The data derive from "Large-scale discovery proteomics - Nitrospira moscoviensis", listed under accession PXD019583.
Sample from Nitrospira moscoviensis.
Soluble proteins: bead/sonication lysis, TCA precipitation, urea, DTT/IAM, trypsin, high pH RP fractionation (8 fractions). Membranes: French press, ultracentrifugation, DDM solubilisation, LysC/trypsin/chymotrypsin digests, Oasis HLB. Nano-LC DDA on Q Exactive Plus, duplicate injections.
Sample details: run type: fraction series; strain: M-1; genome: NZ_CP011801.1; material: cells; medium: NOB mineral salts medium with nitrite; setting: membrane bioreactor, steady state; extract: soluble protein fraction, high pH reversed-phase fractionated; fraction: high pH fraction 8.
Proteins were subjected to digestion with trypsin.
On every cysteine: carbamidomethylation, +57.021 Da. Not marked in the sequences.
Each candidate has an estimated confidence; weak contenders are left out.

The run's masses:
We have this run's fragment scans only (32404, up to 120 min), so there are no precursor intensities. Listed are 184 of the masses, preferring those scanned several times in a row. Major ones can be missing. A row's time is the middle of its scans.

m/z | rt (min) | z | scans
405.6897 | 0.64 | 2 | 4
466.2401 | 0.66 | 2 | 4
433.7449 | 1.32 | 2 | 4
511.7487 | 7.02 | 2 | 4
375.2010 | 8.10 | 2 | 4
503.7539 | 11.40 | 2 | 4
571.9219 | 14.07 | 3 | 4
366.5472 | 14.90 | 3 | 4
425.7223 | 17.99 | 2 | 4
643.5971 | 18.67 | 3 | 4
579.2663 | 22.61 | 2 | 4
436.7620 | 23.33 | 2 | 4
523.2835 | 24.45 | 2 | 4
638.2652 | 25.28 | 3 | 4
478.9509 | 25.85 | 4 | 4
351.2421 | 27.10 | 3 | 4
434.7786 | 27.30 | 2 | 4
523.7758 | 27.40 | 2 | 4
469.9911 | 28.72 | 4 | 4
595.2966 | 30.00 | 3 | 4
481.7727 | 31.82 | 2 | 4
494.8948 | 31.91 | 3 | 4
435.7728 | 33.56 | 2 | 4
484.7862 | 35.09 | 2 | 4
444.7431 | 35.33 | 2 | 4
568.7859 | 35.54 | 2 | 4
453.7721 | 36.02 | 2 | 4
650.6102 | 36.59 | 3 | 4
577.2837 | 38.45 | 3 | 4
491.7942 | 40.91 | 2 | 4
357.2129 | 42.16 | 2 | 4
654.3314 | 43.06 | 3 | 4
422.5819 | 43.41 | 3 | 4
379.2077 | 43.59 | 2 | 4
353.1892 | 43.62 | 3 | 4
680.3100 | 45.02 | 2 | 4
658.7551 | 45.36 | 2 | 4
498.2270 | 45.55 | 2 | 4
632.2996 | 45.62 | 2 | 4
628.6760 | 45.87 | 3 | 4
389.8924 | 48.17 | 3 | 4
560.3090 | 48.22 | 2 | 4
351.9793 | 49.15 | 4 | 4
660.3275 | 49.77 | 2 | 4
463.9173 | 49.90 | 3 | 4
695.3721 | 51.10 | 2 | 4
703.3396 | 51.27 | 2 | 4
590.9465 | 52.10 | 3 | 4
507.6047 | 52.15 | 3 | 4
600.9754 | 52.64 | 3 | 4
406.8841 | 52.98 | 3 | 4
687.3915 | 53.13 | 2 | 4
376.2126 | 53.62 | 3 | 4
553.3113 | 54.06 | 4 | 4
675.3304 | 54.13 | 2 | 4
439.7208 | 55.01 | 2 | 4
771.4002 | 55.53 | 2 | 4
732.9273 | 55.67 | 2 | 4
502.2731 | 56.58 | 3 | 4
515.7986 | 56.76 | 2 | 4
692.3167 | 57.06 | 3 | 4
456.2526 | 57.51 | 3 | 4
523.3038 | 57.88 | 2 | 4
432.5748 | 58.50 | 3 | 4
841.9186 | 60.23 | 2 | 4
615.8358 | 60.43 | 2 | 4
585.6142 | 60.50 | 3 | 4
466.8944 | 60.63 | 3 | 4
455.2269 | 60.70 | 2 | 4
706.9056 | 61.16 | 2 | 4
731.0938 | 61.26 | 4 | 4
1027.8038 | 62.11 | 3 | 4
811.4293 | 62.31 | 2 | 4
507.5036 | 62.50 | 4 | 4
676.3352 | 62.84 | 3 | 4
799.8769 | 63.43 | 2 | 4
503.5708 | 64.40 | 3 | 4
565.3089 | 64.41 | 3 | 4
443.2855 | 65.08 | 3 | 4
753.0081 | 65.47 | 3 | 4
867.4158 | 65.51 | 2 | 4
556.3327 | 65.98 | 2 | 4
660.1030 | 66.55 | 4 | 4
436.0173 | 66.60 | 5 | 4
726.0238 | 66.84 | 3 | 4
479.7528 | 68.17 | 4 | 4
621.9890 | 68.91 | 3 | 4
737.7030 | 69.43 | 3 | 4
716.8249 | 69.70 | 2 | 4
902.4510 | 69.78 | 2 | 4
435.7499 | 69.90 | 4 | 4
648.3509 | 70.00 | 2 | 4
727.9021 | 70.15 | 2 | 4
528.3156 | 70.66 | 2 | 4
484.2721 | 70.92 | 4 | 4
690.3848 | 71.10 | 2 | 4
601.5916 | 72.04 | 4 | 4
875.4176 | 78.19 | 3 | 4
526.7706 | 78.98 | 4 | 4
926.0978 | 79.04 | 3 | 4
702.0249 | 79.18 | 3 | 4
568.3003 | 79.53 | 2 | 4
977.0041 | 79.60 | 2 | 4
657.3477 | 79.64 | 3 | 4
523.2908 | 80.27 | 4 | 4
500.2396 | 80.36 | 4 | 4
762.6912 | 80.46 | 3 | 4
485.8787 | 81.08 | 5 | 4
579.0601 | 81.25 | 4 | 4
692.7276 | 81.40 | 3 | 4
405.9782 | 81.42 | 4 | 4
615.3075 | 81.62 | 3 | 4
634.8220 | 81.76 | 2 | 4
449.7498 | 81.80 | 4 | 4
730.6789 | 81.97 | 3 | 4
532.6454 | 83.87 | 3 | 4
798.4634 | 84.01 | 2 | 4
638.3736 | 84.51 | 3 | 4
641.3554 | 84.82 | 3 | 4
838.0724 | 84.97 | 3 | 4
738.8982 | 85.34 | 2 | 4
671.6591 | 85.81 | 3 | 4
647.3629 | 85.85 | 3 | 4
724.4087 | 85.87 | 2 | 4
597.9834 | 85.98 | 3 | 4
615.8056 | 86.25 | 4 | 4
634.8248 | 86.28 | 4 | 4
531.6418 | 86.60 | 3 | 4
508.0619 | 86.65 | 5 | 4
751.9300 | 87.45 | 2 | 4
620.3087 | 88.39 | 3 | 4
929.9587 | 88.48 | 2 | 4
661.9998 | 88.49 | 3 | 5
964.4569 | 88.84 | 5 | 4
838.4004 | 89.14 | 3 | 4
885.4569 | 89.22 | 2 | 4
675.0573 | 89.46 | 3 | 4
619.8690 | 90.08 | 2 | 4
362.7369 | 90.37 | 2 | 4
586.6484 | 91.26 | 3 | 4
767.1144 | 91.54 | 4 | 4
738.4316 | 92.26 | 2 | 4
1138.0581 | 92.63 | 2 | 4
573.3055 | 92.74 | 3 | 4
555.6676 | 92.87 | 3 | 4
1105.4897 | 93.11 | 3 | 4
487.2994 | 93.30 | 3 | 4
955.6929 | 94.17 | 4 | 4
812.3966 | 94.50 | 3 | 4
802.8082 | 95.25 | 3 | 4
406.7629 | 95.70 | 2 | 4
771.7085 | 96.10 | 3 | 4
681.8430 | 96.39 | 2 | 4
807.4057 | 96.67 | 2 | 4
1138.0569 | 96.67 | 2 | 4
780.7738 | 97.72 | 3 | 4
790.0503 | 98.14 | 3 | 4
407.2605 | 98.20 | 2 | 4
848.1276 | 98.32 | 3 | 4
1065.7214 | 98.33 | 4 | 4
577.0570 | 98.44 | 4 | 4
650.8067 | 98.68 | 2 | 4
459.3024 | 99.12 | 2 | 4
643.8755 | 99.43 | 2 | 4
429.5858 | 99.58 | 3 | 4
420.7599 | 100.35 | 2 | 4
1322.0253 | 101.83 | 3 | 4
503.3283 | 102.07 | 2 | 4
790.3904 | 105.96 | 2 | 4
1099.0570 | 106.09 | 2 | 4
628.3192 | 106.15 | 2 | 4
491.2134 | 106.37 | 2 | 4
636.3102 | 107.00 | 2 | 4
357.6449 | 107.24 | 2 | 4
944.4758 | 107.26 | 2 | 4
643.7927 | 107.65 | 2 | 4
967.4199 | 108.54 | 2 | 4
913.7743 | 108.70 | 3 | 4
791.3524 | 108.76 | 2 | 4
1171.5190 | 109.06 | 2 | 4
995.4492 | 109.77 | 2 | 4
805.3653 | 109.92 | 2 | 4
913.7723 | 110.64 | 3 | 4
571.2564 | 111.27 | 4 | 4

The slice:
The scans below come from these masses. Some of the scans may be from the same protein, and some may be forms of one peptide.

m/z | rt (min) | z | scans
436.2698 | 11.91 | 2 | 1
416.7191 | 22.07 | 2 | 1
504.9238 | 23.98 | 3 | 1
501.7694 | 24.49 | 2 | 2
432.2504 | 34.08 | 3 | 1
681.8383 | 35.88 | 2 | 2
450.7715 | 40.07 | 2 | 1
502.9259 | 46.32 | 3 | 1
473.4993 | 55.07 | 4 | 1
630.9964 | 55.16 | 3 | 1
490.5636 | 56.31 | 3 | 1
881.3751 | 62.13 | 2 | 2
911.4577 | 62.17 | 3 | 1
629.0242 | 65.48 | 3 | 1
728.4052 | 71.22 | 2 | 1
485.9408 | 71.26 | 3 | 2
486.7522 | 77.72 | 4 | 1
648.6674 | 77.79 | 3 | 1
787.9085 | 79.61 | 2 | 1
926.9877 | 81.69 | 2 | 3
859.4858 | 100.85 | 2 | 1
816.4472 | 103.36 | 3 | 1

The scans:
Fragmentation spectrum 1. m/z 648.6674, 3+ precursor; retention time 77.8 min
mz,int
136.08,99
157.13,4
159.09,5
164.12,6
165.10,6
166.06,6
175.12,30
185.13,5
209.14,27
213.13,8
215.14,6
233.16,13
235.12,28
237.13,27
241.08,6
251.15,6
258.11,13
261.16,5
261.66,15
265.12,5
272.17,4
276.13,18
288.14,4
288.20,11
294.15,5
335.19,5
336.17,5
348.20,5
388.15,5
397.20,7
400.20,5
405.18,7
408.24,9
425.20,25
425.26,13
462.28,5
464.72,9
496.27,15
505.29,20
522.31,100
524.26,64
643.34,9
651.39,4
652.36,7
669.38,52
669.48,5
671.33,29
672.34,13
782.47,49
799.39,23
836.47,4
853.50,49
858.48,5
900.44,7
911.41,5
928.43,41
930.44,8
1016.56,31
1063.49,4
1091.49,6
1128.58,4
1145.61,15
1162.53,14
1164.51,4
Assignments: y1 +R 175.12, y2 +L 288.20, y3 +H 425.26, y3^2 213.13, y4 +P 522.31, y4^2 261.66, y5 +F 669.38, y5^2 335.19, y6 +L 782.47, y7 +A 853.50, y8 +Y 1016.56, y9 +E 1145.61, b2 +HV 237.13, b3 +G 294.15, b4 +M 425.20, b5 +V 524.26, b6 +F 671.33, b6^2 336.17, b7 +Q 799.39, b7^2 400.20, b8 +E 928.43, b8^2 464.72, b9 +Y 1091.49, b10 +A 1162.53, y3-17 408.24, y4-17 505.29, y5-17 652.36, y7-17 836.47, y9-17 1128.58, b8-17 911.41, a2 209.14, a4 397.20, a5 496.27, a6 643.34, a8 900.44, internal-AL-28 157.13, internal-AL 185.13, internal-LF-28 233.16, internal-PH 235.12, internal-HL 251.15, internal-QE 258.11, internal-LF 261.16, internal-FQ 276.13, internal-VGM 288.14, internal-PHL 348.20, internal-FQE 405.18, immonium Y 136.08
Likeliest peptide: HVGMVFQEYALFPHLR
Confidence in the match: almost certain, 99%
Protein: Spermidine/putrescine import ATP-binding protein PotA (potA, A0A0K2G9S3)

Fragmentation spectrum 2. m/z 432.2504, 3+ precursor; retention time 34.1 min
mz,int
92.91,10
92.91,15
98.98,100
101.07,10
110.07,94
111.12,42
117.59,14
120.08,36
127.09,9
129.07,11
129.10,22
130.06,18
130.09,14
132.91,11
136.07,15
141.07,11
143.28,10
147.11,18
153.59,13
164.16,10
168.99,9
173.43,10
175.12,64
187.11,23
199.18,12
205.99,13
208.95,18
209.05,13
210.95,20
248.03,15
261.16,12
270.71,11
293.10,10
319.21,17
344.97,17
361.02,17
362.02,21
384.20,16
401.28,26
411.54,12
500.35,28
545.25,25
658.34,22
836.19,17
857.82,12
Assignments: y1 +R 175.12, y3 +LL 401.28, y4 +V 500.35, y5^2 +H 319.21, b4 545.25, b5 +L 658.34, immonium Q 101.07, immonium H 110.07
Likeliest peptide: MRQELHVLLR
Confidence in the match: almost certain, 99%
Protein: Spermidine/putrescine import ATP-binding protein PotA (potA, A0A0K2G9S3)

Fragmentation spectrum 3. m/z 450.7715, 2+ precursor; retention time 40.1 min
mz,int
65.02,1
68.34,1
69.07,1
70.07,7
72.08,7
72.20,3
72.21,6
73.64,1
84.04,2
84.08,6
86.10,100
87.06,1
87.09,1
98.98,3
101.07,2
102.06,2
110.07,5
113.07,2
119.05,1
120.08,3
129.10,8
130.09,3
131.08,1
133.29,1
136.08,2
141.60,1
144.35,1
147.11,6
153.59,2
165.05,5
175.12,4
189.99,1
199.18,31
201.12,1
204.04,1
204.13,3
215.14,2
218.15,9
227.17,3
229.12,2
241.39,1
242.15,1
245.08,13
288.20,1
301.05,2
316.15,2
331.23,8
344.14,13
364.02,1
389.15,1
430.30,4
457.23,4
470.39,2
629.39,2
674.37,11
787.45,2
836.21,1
Assignments: y1 +K 147.11, y2 +A 218.15, y3 +L 331.23, y4 +V 430.30, y6 +DE 674.37, y7 +I 787.45, b2 +LI 227.17, y1-18 129.10, y1-17 130.09, y2-17 201.12, a2 199.18, internal-ID 229.12, internal-DE 245.08, internal-DEV 344.14, internal-IDEV 457.23, immonium V 72.08, immonium E-18 84.04, immonium K-17 84.08, immonium L/I 86.10, immonium E 102.06
Likeliest peptide: LIDEVLAK
Confidence in the match: almost certain, 99%
Protein: Aspartyl/glutamyl-tRNA(Asn/Gln) amidotransferase subunit B (gatB, A0A0K2GFU3)

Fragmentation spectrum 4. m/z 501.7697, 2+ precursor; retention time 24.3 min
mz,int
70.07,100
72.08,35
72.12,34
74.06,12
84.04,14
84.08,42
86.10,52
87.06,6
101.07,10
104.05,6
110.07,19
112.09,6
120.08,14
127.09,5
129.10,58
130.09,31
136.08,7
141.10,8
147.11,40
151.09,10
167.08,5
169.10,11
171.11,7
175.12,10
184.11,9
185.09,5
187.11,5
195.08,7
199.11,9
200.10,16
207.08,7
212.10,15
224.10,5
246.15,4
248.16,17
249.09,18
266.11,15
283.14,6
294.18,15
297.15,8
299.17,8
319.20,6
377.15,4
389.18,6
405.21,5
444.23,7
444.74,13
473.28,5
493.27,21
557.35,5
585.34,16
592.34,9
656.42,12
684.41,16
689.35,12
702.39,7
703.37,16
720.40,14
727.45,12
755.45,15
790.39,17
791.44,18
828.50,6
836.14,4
Assignments: y1 +K 147.11, y2 +F 294.18, y4 +AQ 493.27, y5 +V 592.34, y6 +Q 720.40, y7 +A 791.44, y8^2 +P 444.74, b2 +NP 212.10, b3 +A 283.14, y1-18 129.10, y1-17 130.09, y3-17 405.21, y6-17 703.37, b2-17 195.08, b3-17 266.11, a1 87.06, a2 184.11, internal-PA-28 141.10, internal-PA 169.10, internal-VA 171.11, internal-AQ 200.10, internal-PAQ 297.15, internal-AQV 299.17, immonium P 70.07, immonium V 72.08, immonium Q-17 84.04, immonium K-17 84.08, immonium Q 101.07, immonium F 120.08
Likeliest peptide: NPAQVAQFK
Confidence in the match: almost certain, 99%
Protein: Aspartyl/glutamyl-tRNA(Asn/Gln) amidotransferase subunit B (gatB, A0A0K2GFU3)
Likely interfering peptide: RPFAIVATK/2 at m/z 501.81, with y2 248.16, y3 319.20, b5 585.34, b6 684.41, b7 755.45

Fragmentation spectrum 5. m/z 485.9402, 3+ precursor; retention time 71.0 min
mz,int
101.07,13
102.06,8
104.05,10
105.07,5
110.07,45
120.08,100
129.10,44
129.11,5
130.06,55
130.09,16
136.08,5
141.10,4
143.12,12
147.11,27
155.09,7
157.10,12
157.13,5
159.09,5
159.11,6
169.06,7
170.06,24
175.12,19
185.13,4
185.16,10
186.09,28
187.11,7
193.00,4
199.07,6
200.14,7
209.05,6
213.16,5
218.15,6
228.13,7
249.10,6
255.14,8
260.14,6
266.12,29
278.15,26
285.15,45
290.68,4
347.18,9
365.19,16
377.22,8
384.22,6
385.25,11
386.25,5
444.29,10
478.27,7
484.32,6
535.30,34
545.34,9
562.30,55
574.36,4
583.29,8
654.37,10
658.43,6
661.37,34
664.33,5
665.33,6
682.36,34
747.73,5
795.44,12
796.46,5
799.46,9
Assignments: y1 +K 147.11, y2 +M 278.15, y3 +V 377.22, y5 +GQ 562.30, y6 +V 661.37, b2 +HQ 266.12, b3 +V 365.19, b4 +L 478.27, b5 +G 535.30, b6 +F 682.36, b7 +L 795.44, y1-18 129.10, y1-17 130.09, y2-18 260.14, b2-17 249.10, b3-18 347.18, b6-17 665.33, a6 654.37, internal-VG 157.10, internal-VL-28 185.16, internal-GQ 186.09, internal-QV-28 200.14, internal-VL 213.16, internal-QV 228.13, internal-VGQ 285.15, internal-VGQV 384.22, immonium Q 101.07, immonium M 104.05, immonium H 110.07, immonium F 120.08
Likeliest peptide: HQVLGFLVGQVMK
Confidence in the match: almost certain, 99%
Protein: Aspartyl/glutamyl-tRNA(Asn/Gln) amidotransferase subunit B (gatB, A0A0K2GFU3)

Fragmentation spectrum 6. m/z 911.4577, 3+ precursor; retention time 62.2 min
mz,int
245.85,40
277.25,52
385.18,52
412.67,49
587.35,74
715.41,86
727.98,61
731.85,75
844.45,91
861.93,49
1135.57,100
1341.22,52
Assignments: y5 587.35, y7 +GA 715.41, y8 +E 844.45, b11 1135.57
Likeliest peptide: LPSGQLVHSSESSTSVYQEGAAVELR picked at isotope +1
Confidence in the match: about even, 60%
Not ruled out: anything else, about even, 40%
Protein: Spermidine/putrescine import ATP-binding protein PotA (potA, A0A0K2G9S3), if the peptide is right

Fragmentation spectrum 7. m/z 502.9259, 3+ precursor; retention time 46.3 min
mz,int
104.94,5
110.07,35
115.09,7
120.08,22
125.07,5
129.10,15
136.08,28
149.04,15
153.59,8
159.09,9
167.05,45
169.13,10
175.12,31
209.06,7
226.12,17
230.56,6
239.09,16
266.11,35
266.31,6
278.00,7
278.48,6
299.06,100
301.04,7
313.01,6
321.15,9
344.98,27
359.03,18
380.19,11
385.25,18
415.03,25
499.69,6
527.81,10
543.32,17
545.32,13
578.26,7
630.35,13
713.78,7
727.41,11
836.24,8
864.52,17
Assignments: y1 +R 175.12, y3 +PI 385.25, y5 +GT 543.32, y6 +S 630.35, y7 +P 727.41, b3 +LEH 380.19, immonium H 110.07, immonium W 159.09
Likeliest peptide: LEHWVDPSGTPIR
Confidence in the match: almost certain, 99%
Protein: Uncharacterized protein (NITMOv2_4145, A0A0K2GIT5)

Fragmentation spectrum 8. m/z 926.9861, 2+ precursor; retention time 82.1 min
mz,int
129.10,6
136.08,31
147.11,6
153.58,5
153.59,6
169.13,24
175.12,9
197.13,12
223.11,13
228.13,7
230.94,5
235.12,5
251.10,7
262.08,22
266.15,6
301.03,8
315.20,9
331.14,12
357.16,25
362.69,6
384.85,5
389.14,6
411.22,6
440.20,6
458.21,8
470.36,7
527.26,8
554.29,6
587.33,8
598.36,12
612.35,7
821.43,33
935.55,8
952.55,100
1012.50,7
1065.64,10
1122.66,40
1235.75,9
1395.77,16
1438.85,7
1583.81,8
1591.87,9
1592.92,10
Assignments: y1 +R 175.12, y5 598.36, y9 952.55, y10 +L 1065.64, y11 +G 1122.66, y12 +L 1235.75, y13 +C 1395.77, b2 +TC 262.08, b4 +PV 458.21, a3 331.14, internal-PV-28 169.13, internal-PV 197.13, internal-IN 228.13, internal-CPV 357.16
Likeliest peptide: TCPVCLGLPGSLPVINR
Confidence in the match: almost certain, 99%
Protein: Aspartyl/glutamyl-tRNA(Asn/Gln) amidotransferase subunit B (gatB, A0A0K2GFU3)

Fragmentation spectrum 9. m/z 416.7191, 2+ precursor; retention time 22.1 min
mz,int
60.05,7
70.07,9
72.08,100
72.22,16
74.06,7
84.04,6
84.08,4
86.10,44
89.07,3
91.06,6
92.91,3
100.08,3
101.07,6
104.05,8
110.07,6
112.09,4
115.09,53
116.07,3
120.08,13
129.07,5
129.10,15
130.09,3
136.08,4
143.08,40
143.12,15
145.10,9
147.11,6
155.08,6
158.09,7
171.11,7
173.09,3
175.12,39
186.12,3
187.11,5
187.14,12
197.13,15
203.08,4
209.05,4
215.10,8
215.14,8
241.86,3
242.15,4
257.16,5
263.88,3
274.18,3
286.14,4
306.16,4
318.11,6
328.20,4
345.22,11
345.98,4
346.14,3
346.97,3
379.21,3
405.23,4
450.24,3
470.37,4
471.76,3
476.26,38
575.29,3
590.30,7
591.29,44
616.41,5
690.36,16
Assignments: y1 +R 175.12, y2 +V 274.18, y3 +A 345.22, y4 +M 476.26, y5 +D 591.29, y6 +V 690.36, b2 +AA 143.08, b3 +V 242.15, y1-17 158.09, y2-17 257.16, y3-17 328.20, a2 115.09, internal-AV-28 143.12, internal-AV 171.11, internal-VD-28 187.11, internal-MA 203.08, internal-VD 215.10, internal-AVD 286.14, internal-DMA 318.11, internal-VDM 346.14, immonium V 72.08, immonium M 104.05, immonium R-17 112.09
Likeliest peptide: AAVDMAVR
Confidence in the match: almost certain, 99%
Protein: Aspartyl/glutamyl-tRNA(Asn/Gln) amidotransferase subunit B (gatB, A0A0K2GFU3)

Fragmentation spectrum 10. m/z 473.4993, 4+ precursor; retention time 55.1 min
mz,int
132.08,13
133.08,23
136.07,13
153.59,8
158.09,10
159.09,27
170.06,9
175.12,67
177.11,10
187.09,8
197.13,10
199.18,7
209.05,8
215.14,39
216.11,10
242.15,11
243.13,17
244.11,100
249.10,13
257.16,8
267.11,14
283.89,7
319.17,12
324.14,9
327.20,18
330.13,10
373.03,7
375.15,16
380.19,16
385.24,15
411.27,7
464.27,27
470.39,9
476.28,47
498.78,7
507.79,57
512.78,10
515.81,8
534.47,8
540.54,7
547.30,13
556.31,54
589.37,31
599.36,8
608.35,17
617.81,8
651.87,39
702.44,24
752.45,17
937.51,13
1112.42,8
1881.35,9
Assignments: y1 +R 175.12, y6^2 385.24, y6^3 257.16, y8^2 +GT 464.27, y9^2 +S 507.79, y10^2 +P 556.31, b2 +LE 243.13, b3 +H 380.19, y1-17 158.09, y6-17 752.45, y9-18^2 498.78, y10-18^2 547.30, a2 215.14, immonium W 159.09
Likeliest peptide: LEHWVDPSGTPIRLDR
Confidence in the match: highly likely, 90%
Protein: Uncharacterized protein (NITMOv2_4145, A0A0K2GIT5)

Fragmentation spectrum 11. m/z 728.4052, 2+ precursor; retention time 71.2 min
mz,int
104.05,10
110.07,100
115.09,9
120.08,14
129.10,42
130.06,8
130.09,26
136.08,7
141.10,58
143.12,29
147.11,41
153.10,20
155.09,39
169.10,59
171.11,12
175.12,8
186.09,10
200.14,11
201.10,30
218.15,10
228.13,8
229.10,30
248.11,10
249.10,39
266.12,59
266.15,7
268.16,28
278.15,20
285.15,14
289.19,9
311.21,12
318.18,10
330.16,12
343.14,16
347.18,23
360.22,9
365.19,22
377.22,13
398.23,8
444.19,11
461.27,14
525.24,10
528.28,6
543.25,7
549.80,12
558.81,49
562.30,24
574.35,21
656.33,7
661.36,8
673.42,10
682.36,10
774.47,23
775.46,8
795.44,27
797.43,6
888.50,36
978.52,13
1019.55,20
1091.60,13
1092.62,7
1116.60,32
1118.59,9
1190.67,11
The same neutral mass as scan 5, in a different charge state and at about the same time. Shared peaks include that scan's b3, b6, b7, y1, y2, y3, y5 and y6.
Assignments: y1 +K 147.11, y2 +M 278.15, y3 +V 377.22, y5 +GQ 562.30, y6 +V 661.36, y7 +L 774.47, y8^2 +F 461.27, y11 +VLG 1190.67, b2 +HQ 266.12, b3 +V 365.19, b6 +LGF 682.36, b7 +L 795.44, b7^2 398.23, y1-18 129.10, y1-17 130.09, b2-18 248.11, b2-17 249.10, b3-18 347.18, internal-VGQ 285.15, internal-LGF 318.18, immonium M 104.05, immonium H 110.07, immonium F 120.08
Likeliest peptide: HQVLGFLVGQVMK
Confidence in the match: highly likely, 95%
Protein: Aspartyl/glutamyl-tRNA(Asn/Gln) amidotransferase subunit B (gatB, A0A0K2GFU3)
Likely interfering peptide: GLPAPMNTVLTAAAK/2 at m/z 727.90, with b2 171.11, y2 218.15, b3 268.16, y3 289.19, y4 360.22, y6 574.35, y7 673.42, y10 1019.55, y11 1116.60

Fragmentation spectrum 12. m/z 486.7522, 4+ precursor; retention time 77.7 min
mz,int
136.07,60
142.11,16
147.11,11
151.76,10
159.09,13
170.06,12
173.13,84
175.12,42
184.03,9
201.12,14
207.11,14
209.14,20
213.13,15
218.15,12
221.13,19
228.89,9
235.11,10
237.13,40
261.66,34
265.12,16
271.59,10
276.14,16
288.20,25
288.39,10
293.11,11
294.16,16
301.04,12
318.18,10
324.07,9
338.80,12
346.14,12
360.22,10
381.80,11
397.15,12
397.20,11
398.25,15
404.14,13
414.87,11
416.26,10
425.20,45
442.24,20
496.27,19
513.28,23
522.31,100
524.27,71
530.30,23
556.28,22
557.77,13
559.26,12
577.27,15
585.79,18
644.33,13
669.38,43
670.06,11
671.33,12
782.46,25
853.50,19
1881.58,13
The same neutral mass as scan 1, at another charge and at about the same time. Shared peaks include that scan's y1, y2, y3^2, y4, y4^2, y5, y6 and y7.
Assignments: y1 +R 175.12, y2 +L 288.20, y3^2 +H 213.13, y4 +P 522.31, y4^2 261.66, y5 +F 669.38, y6 +L 782.46, y7 +A 853.50, b2 +HV 237.13, b3 +G 294.16, b4 +M 425.20, b5 +V 524.27, b6 +F 671.33, a2 209.14, a4 397.20, internal-YA-28 207.11, internal-YA 235.11, internal-EY-28 265.12, internal-EY 293.11, immonium Y 136.07
Likeliest peptide: HVGMVFQEYALFPHLR
Confidence in the match: almost certain, 99%
Protein: Spermidine/putrescine import ATP-binding protein PotA (potA, A0A0K2G9S3)

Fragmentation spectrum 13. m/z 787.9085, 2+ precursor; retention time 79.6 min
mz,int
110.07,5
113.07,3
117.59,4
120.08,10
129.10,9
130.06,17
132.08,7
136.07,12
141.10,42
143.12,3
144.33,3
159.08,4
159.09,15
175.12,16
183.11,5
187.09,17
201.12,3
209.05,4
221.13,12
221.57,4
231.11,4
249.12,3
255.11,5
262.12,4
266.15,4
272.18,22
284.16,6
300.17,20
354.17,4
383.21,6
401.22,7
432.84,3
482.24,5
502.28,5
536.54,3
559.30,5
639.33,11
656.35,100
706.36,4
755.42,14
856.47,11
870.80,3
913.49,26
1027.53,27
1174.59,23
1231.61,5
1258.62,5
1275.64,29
Assignments: y1 +R 175.12, y6 706.36, y11 1275.64, b2 +LW 300.17, b5 +NIE 656.35, y5-18 559.30, y11-17 1258.62, a2 272.18, immonium W 159.09
Likeliest peptide: LWNIERGETAVMR
Confidence in the match: highly likely, 90%
Protein: Aspartyl/glutamyl-tRNA(Asn/Gln) amidotransferase subunit B (gatB, A0A0K2GFU3)

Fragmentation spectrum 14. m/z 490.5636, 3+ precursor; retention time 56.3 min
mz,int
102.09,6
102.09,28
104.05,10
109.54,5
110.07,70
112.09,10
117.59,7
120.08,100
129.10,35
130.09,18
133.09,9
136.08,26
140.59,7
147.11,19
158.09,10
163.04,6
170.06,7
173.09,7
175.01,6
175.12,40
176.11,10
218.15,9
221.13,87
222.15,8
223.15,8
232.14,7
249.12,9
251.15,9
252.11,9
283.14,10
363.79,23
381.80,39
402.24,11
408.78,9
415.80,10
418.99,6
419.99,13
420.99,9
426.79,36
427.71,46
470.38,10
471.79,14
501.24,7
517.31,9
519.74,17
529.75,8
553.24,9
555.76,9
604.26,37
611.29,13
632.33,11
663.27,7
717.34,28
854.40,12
Assignments: y1 +R 175.12, y5 604.26, y6 +L 717.34, y7 +H 854.40, y7^2 427.71, y8^2 +F 501.24, y9^2 +G 529.75, y10^2 +Y 611.29, b2 +TF 249.12, y1-17 158.09, a2 221.13, internal-HL-28 223.15, internal-HL 251.15, immonium H 110.07, immonium R-17 112.09, immonium F 120.08, immonium Y 136.08
Likeliest peptide: TFYGFHLDAQDR
Confidence in the match: almost certain, 99%
Protein: Uncharacterized protein (NITMOv2_4145, A0A0K2GIT5)

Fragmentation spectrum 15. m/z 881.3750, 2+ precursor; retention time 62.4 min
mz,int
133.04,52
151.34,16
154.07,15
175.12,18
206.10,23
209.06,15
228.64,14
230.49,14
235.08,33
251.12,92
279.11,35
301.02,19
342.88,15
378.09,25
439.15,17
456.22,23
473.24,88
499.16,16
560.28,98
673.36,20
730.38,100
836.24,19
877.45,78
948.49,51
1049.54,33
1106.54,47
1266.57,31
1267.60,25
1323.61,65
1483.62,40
Assignments: y1 +R 175.12, y4 +PNS 473.24, y5 +S 560.28, y6 +L 673.36, y7 +G 730.38, y8 +F 877.45, y9 +A 948.49, y10 +T 1049.54, y11 +G 1106.54, y12 +C 1266.57, y13 +G 1323.61, y14 +C 1483.62, b2 +MF 279.11, b3 +C 439.15, y4-17 456.22, a2 251.12, internal-CGC 378.09, immonium C(cam) 133.04
Likeliest peptide: MFCGCGTAFGLSPNSR
Confidence in the match: almost certain, 99%
Protein: Aspartyl/glutamyl-tRNA(Asn/Gln) amidotransferase subunit B (gatB, A0A0K2GFU3)

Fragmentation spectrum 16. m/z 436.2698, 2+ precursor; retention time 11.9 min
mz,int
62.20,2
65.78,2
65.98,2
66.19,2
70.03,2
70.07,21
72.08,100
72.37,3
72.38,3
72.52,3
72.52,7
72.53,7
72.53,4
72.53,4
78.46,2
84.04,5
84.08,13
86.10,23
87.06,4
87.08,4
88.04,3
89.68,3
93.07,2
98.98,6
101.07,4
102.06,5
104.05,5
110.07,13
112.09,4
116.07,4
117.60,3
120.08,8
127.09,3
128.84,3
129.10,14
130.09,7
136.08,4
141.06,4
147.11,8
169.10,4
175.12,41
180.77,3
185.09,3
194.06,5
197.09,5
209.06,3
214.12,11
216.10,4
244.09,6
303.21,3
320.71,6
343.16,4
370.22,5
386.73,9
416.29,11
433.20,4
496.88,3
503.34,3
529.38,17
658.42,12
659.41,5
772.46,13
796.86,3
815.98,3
Assignments: y1 +R 175.12, y2 +K 303.21, y3 +L 416.29, y4 +L 529.38, y5 +E 658.42, y6 +N 772.46, y6^2 386.73, b2 +VN 214.12, b3 +E 343.16, y5-18^2 320.71, b2-17 197.09, internal-NE-28 216.10, internal-NE 244.09, immonium V 72.08, immonium E-18 84.04, immonium K-17 84.08, immonium L/I 86.10, immonium N 87.06, immonium E 102.06, immonium R-17 112.09
Likeliest peptide: VNELLKR
Confidence in the match: almost certain, 99%
Protein: Aspartyl/glutamyl-tRNA(Asn/Gln) amidotransferase subunit B (gatB, A0A0K2GFU3)

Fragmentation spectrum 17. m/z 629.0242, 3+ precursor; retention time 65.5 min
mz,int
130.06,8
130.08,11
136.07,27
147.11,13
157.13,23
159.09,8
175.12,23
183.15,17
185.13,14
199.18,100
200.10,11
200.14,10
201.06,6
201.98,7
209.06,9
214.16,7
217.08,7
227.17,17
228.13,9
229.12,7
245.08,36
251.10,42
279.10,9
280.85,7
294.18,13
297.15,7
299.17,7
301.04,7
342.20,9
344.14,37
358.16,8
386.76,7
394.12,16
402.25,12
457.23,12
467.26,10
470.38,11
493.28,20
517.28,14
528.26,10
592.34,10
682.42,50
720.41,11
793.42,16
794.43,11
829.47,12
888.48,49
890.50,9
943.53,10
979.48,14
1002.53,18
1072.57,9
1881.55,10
Assignments: y1 +K 147.11, y2 +F 294.18, y4 +AQ 493.28, y5 +V 592.34, y6 +Q 720.41, y8 +PA 888.48, y9 +N 1002.53, b2 +LI 227.17, b3 +D 342.20, y1-17 130.08, a2 199.18, internal-AQV 299.17, internal-DEV 344.14, internal-IDE 358.16, internal-IDEV 457.23, internal-PAQVA 467.26
Likeliest peptide: LIDEVLAKNPAQVAQFK picked at isotope +1
Confidence in the match: almost certain, 99%
Protein: Aspartyl/glutamyl-tRNA(Asn/Gln) amidotransferase subunit B (gatB, A0A0K2GFU3)

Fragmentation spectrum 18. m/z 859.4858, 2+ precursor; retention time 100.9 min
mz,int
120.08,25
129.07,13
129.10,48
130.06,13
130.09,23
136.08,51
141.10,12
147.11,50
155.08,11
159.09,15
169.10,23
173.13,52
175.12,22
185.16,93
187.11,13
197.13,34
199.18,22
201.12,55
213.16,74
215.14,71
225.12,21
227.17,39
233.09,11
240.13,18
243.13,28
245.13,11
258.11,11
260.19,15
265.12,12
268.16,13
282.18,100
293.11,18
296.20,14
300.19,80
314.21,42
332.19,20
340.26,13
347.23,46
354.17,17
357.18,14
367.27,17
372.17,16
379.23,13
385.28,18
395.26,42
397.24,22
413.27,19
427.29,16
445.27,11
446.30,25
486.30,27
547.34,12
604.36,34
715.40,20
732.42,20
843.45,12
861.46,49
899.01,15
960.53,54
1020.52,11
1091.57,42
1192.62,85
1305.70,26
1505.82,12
Assignments: y1 +K 147.11, y2 +L 260.19, y3 +S 347.23, y4 +V 446.30, y5 +T 547.34, y6 +G 604.36, y7 +Q 732.42, y8 +E 861.46, y9 +V 960.53, y10 +M 1091.57, y11 +T 1192.62, y12 +L 1305.70, y14 +SL 1505.82, b2 +LV 213.16, b3 +S 300.19, b4 +L 413.27, y1-18 129.10, y1-17 130.09, y8-18 843.45, b3-18 282.18, b4-18 395.26, a2 185.16, a4 385.28, internal-VS-18 169.10, internal-SL-28 173.13, internal-VS 187.11, internal-LT-18 197.13, internal-LL-28 199.18, internal-SL 201.12, internal-LT 215.14, internal-LL 227.17, internal-TM 233.09, internal-EQ 258.11, internal-SLL-18 296.20, internal-SLL 314.21, internal-VEQ 357.18
Likeliest peptide: LVSLLTMVEQGTVSLK
Confidence in the match: almost certain, 99%
Protein: Aspartyl/glutamyl-tRNA(Asn/Gln) amidotransferase subunit B (gatB, A0A0K2GFU3)

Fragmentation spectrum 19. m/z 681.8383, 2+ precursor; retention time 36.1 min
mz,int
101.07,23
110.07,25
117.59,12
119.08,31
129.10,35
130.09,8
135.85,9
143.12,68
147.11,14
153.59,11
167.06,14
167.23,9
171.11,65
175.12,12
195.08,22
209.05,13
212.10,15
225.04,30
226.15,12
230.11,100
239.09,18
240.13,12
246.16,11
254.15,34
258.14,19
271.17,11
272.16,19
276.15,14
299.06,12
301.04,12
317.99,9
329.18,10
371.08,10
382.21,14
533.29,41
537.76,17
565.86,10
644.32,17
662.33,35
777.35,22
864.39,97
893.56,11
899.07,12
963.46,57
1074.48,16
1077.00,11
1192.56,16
Assignments: y1 +K 147.11, y2 +E 276.15, y5 +GSL 533.29, y6 +E 662.33, y7 +D 777.35, y8 +S 864.39, y9 +V 963.46, y11 +TQ 1192.56, b2 +GL 171.11, b3 +T 272.16, y1-18 129.10, y1-17 130.09, y2-18 258.14, y6-18 644.32, y10-17 1074.48, y10-17^2 537.76, b3-18 254.15, b4-18 382.21, a2 143.12, internal-TQ-18 212.10, internal-TQ 230.11, internal-TQV 329.18, immonium Q 101.07
Likeliest peptide: GLTQVSDEGSLEK
Confidence in the match: almost certain, 99%
Protein: Aspartyl/glutamyl-tRNA(Asn/Gln) amidotransferase subunit B (gatB, A0A0K2GFU3)

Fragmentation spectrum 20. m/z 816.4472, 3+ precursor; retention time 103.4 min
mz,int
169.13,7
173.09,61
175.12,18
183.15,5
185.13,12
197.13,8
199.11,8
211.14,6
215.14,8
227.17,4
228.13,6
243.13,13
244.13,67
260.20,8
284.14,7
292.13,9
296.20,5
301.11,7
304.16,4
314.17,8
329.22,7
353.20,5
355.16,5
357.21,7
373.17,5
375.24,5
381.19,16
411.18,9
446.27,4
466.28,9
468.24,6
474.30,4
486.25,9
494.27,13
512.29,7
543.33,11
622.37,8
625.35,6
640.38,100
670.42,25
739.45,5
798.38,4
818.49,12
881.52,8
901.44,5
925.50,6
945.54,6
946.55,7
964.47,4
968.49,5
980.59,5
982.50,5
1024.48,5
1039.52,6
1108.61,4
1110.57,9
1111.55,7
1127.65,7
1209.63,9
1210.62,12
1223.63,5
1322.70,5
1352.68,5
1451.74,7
Assignments: y2 +IK 260.20, y3 +W 446.27, y4 +P 543.33, y5 +P 640.38, y6 +V 739.45, y8 +AA 881.52, y9 +V 980.59, y10 +F 1127.65, b2 +TA 173.09, b3 +A 244.13, b4 +I 357.21, b5 +E 486.25, b5-18 468.24, a4 329.22, internal-VP-28 169.13, internal-AI 185.13, internal-VP 197.13, internal-IE-28 215.14, internal-IE 243.13, internal-PW 284.14, internal-AIE 314.17, internal-PPW 381.19, internal-PPWI 494.27
Likeliest peptide: TAAIELADVDLAHFVAAVPPWIK
Confidence in the match: almost certain, 99%
Protein: Uncharacterized protein (NITMOv2_4145, A0A0K2GIT5)

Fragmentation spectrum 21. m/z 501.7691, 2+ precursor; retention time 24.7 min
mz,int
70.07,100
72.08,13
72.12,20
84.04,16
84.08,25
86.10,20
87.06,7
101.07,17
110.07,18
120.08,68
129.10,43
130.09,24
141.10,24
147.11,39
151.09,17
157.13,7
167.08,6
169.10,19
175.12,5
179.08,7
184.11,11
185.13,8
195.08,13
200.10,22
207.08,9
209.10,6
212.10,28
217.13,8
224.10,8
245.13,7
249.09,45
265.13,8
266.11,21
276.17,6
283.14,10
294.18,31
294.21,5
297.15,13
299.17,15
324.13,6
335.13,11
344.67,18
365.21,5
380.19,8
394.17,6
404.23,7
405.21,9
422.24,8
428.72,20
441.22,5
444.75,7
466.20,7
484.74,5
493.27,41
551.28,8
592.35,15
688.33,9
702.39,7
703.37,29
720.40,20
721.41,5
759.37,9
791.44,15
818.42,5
The same precursor as scan 4 and at about the same time. Recurring here: that scan's b3, y1, y2, y4, y5, y6, y7 and y8^2.
Assignments: y1 +K 147.11, y2 +F 294.18, y3 +Q 422.24, y4 +A 493.27, y5 +V 592.35, y6 +Q 720.40, y7 +A 791.44, y8^2 +P 444.75, b2 +NP 212.10, b3 +A 283.14, y1-18 129.10, y1-17 130.09, y2-18 276.17, y3-18 404.23, y3-17 405.21, y6-17 703.37, b2-17 195.08, b3-18 265.13, b3-17 266.11, b4-17 394.17, a1 87.06, a2 184.11, internal-PA-28 141.10, internal-PA 169.10, internal-AQ 200.10, internal-PAQ 297.15, internal-AQV 299.17, immonium P 70.07, immonium V 72.08, immonium Q-17 84.04, immonium K-17 84.08, immonium Q 101.07, immonium F 120.08
Likeliest peptide: NPAQVAQFK
Confidence in the match: almost certain, 99%
Protein: Aspartyl/glutamyl-tRNA(Asn/Gln) amidotransferase subunit B (gatB, A0A0K2GFU3)

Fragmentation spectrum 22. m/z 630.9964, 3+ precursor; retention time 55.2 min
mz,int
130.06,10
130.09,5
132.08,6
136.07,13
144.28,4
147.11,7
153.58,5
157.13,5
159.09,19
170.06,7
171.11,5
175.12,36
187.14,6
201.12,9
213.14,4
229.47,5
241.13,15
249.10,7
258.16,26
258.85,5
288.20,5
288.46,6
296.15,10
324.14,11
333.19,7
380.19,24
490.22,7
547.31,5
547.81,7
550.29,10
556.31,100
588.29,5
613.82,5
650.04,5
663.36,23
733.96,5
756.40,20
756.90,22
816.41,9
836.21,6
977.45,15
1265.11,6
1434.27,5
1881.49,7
The same neutral mass as scan 10, in a different charge state and at about the same time. Shared peaks include scan 10's b3, y1 and y10^2.
Assignments: y1 +R 175.12, y10^2 556.31, y11^2 +D 613.82, y12^2 +V 663.36, y13^2 +W 756.40, y14^3 +H 550.29, b3 +LEH 380.19, y10-18^2 547.31, internal-HW-28 296.15, internal-HW 324.14, immonium W 159.09, y13^2 iso1 756.90
Likeliest peptide: LEHWVDPSGTPIRLDR
Confidence in the match: highly likely, 90%
Protein: Uncharacterized protein (NITMOv2_4145, A0A0K2GIT5)

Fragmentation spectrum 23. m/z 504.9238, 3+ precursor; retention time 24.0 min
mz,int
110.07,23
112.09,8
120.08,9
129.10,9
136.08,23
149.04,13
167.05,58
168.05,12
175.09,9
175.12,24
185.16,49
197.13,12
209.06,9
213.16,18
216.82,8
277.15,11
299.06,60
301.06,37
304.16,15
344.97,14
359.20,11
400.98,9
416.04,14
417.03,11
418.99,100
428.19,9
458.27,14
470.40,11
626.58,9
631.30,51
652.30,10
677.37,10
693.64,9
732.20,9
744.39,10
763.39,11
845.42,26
Assignments: y1 +R 175.12, y2 +E 304.16, y5 +PTE 631.30, y6 +I 744.39, b2 +LV 213.16, a2 185.16, immonium H 110.07, immonium R-17 112.09
Likeliest peptide: LVSSSGHTIPTEER
Confidence in the match: highly likely, 90%
Protein: Spermidine/putrescine import ATP-binding protein PotA (potA, A0A0K2G9S3)

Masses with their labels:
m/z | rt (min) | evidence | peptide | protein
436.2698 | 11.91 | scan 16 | VNELLKR | gatB
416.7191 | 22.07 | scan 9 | AAVDMAVR | gatB
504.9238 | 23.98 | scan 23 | LVSSSGHTIPTEER | potA
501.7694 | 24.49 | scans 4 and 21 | NPAQVAQFK | gatB
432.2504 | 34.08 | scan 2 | MRQELHVLLR | potA
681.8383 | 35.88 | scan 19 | GLTQVSDEGSLEK | gatB
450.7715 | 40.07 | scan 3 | LIDEVLAK | gatB
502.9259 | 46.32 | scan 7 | LEHWVDPSGTPIR | Uncharacterized protein (A0A0K2GIT5)
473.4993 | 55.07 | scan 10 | LEHWVDPSGTPIRLDR | Uncharacterized protein (A0A0K2GIT5)
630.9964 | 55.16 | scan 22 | LEHWVDPSGTPIRLDR | Uncharacterized protein (A0A0K2GIT5)
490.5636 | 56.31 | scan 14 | TFYGFHLDAQDR | Uncharacterized protein (A0A0K2GIT5)
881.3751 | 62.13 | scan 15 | MFCGCGTAFGLSPNSR | gatB
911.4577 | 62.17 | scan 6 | LPSGQLVHSSESSTSVYQEGAAVELR picked at isotope +1 (uncertain) | potA, if the peptide is right
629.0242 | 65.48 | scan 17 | LIDEVLAKNPAQVAQFK picked at isotope +1 | gatB
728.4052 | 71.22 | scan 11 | HQVLGFLVGQVMK | gatB
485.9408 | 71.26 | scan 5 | HQVLGFLVGQVMK | gatB
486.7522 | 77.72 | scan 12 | HVGMVFQEYALFPHLR | potA
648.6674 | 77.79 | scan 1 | HVGMVFQEYALFPHLR | potA
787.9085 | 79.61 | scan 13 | LWNIERGETAVMR | gatB
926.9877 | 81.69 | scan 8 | TCPVCLGLPGSLPVINR | gatB
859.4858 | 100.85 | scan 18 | LVSLLTMVEQGTVSLK | gatB
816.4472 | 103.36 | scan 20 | TAAIELADVDLAHFVAAVPPWIK | Uncharacterized protein (A0A0K2GIT5)

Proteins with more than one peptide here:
- Scans 1, 2, 12 and 23: 3 peptides of Spermidine/putrescine import ATP-binding protein PotA (potA, A0A0K2G9S3). These scans cover residues 93-122 and 201-210 of its 374 residues. Scan 6 may belong here too.
- Scans 3, 4, 5, 8, 9, 11, 13, 15, 16, 17, 18, 19 and 21: 11 peptides of Aspartyl/glutamyl-tRNA(Asn/Gln) amidotransferase subunit B (gatB, A0A0K2GFU3). These scans cover residues 21-61, 249-261, 371-386, 410-439, 443-455 and 466-472 of its 476 residues.
- Scans 7, 10, 14, 20 and 22: 4 peptides of Uncharacterized protein (NITMOv2_4145, A0A0K2GIT5). These scans cover residues 95-117, 221-236 and 396-407 of its 458 residues.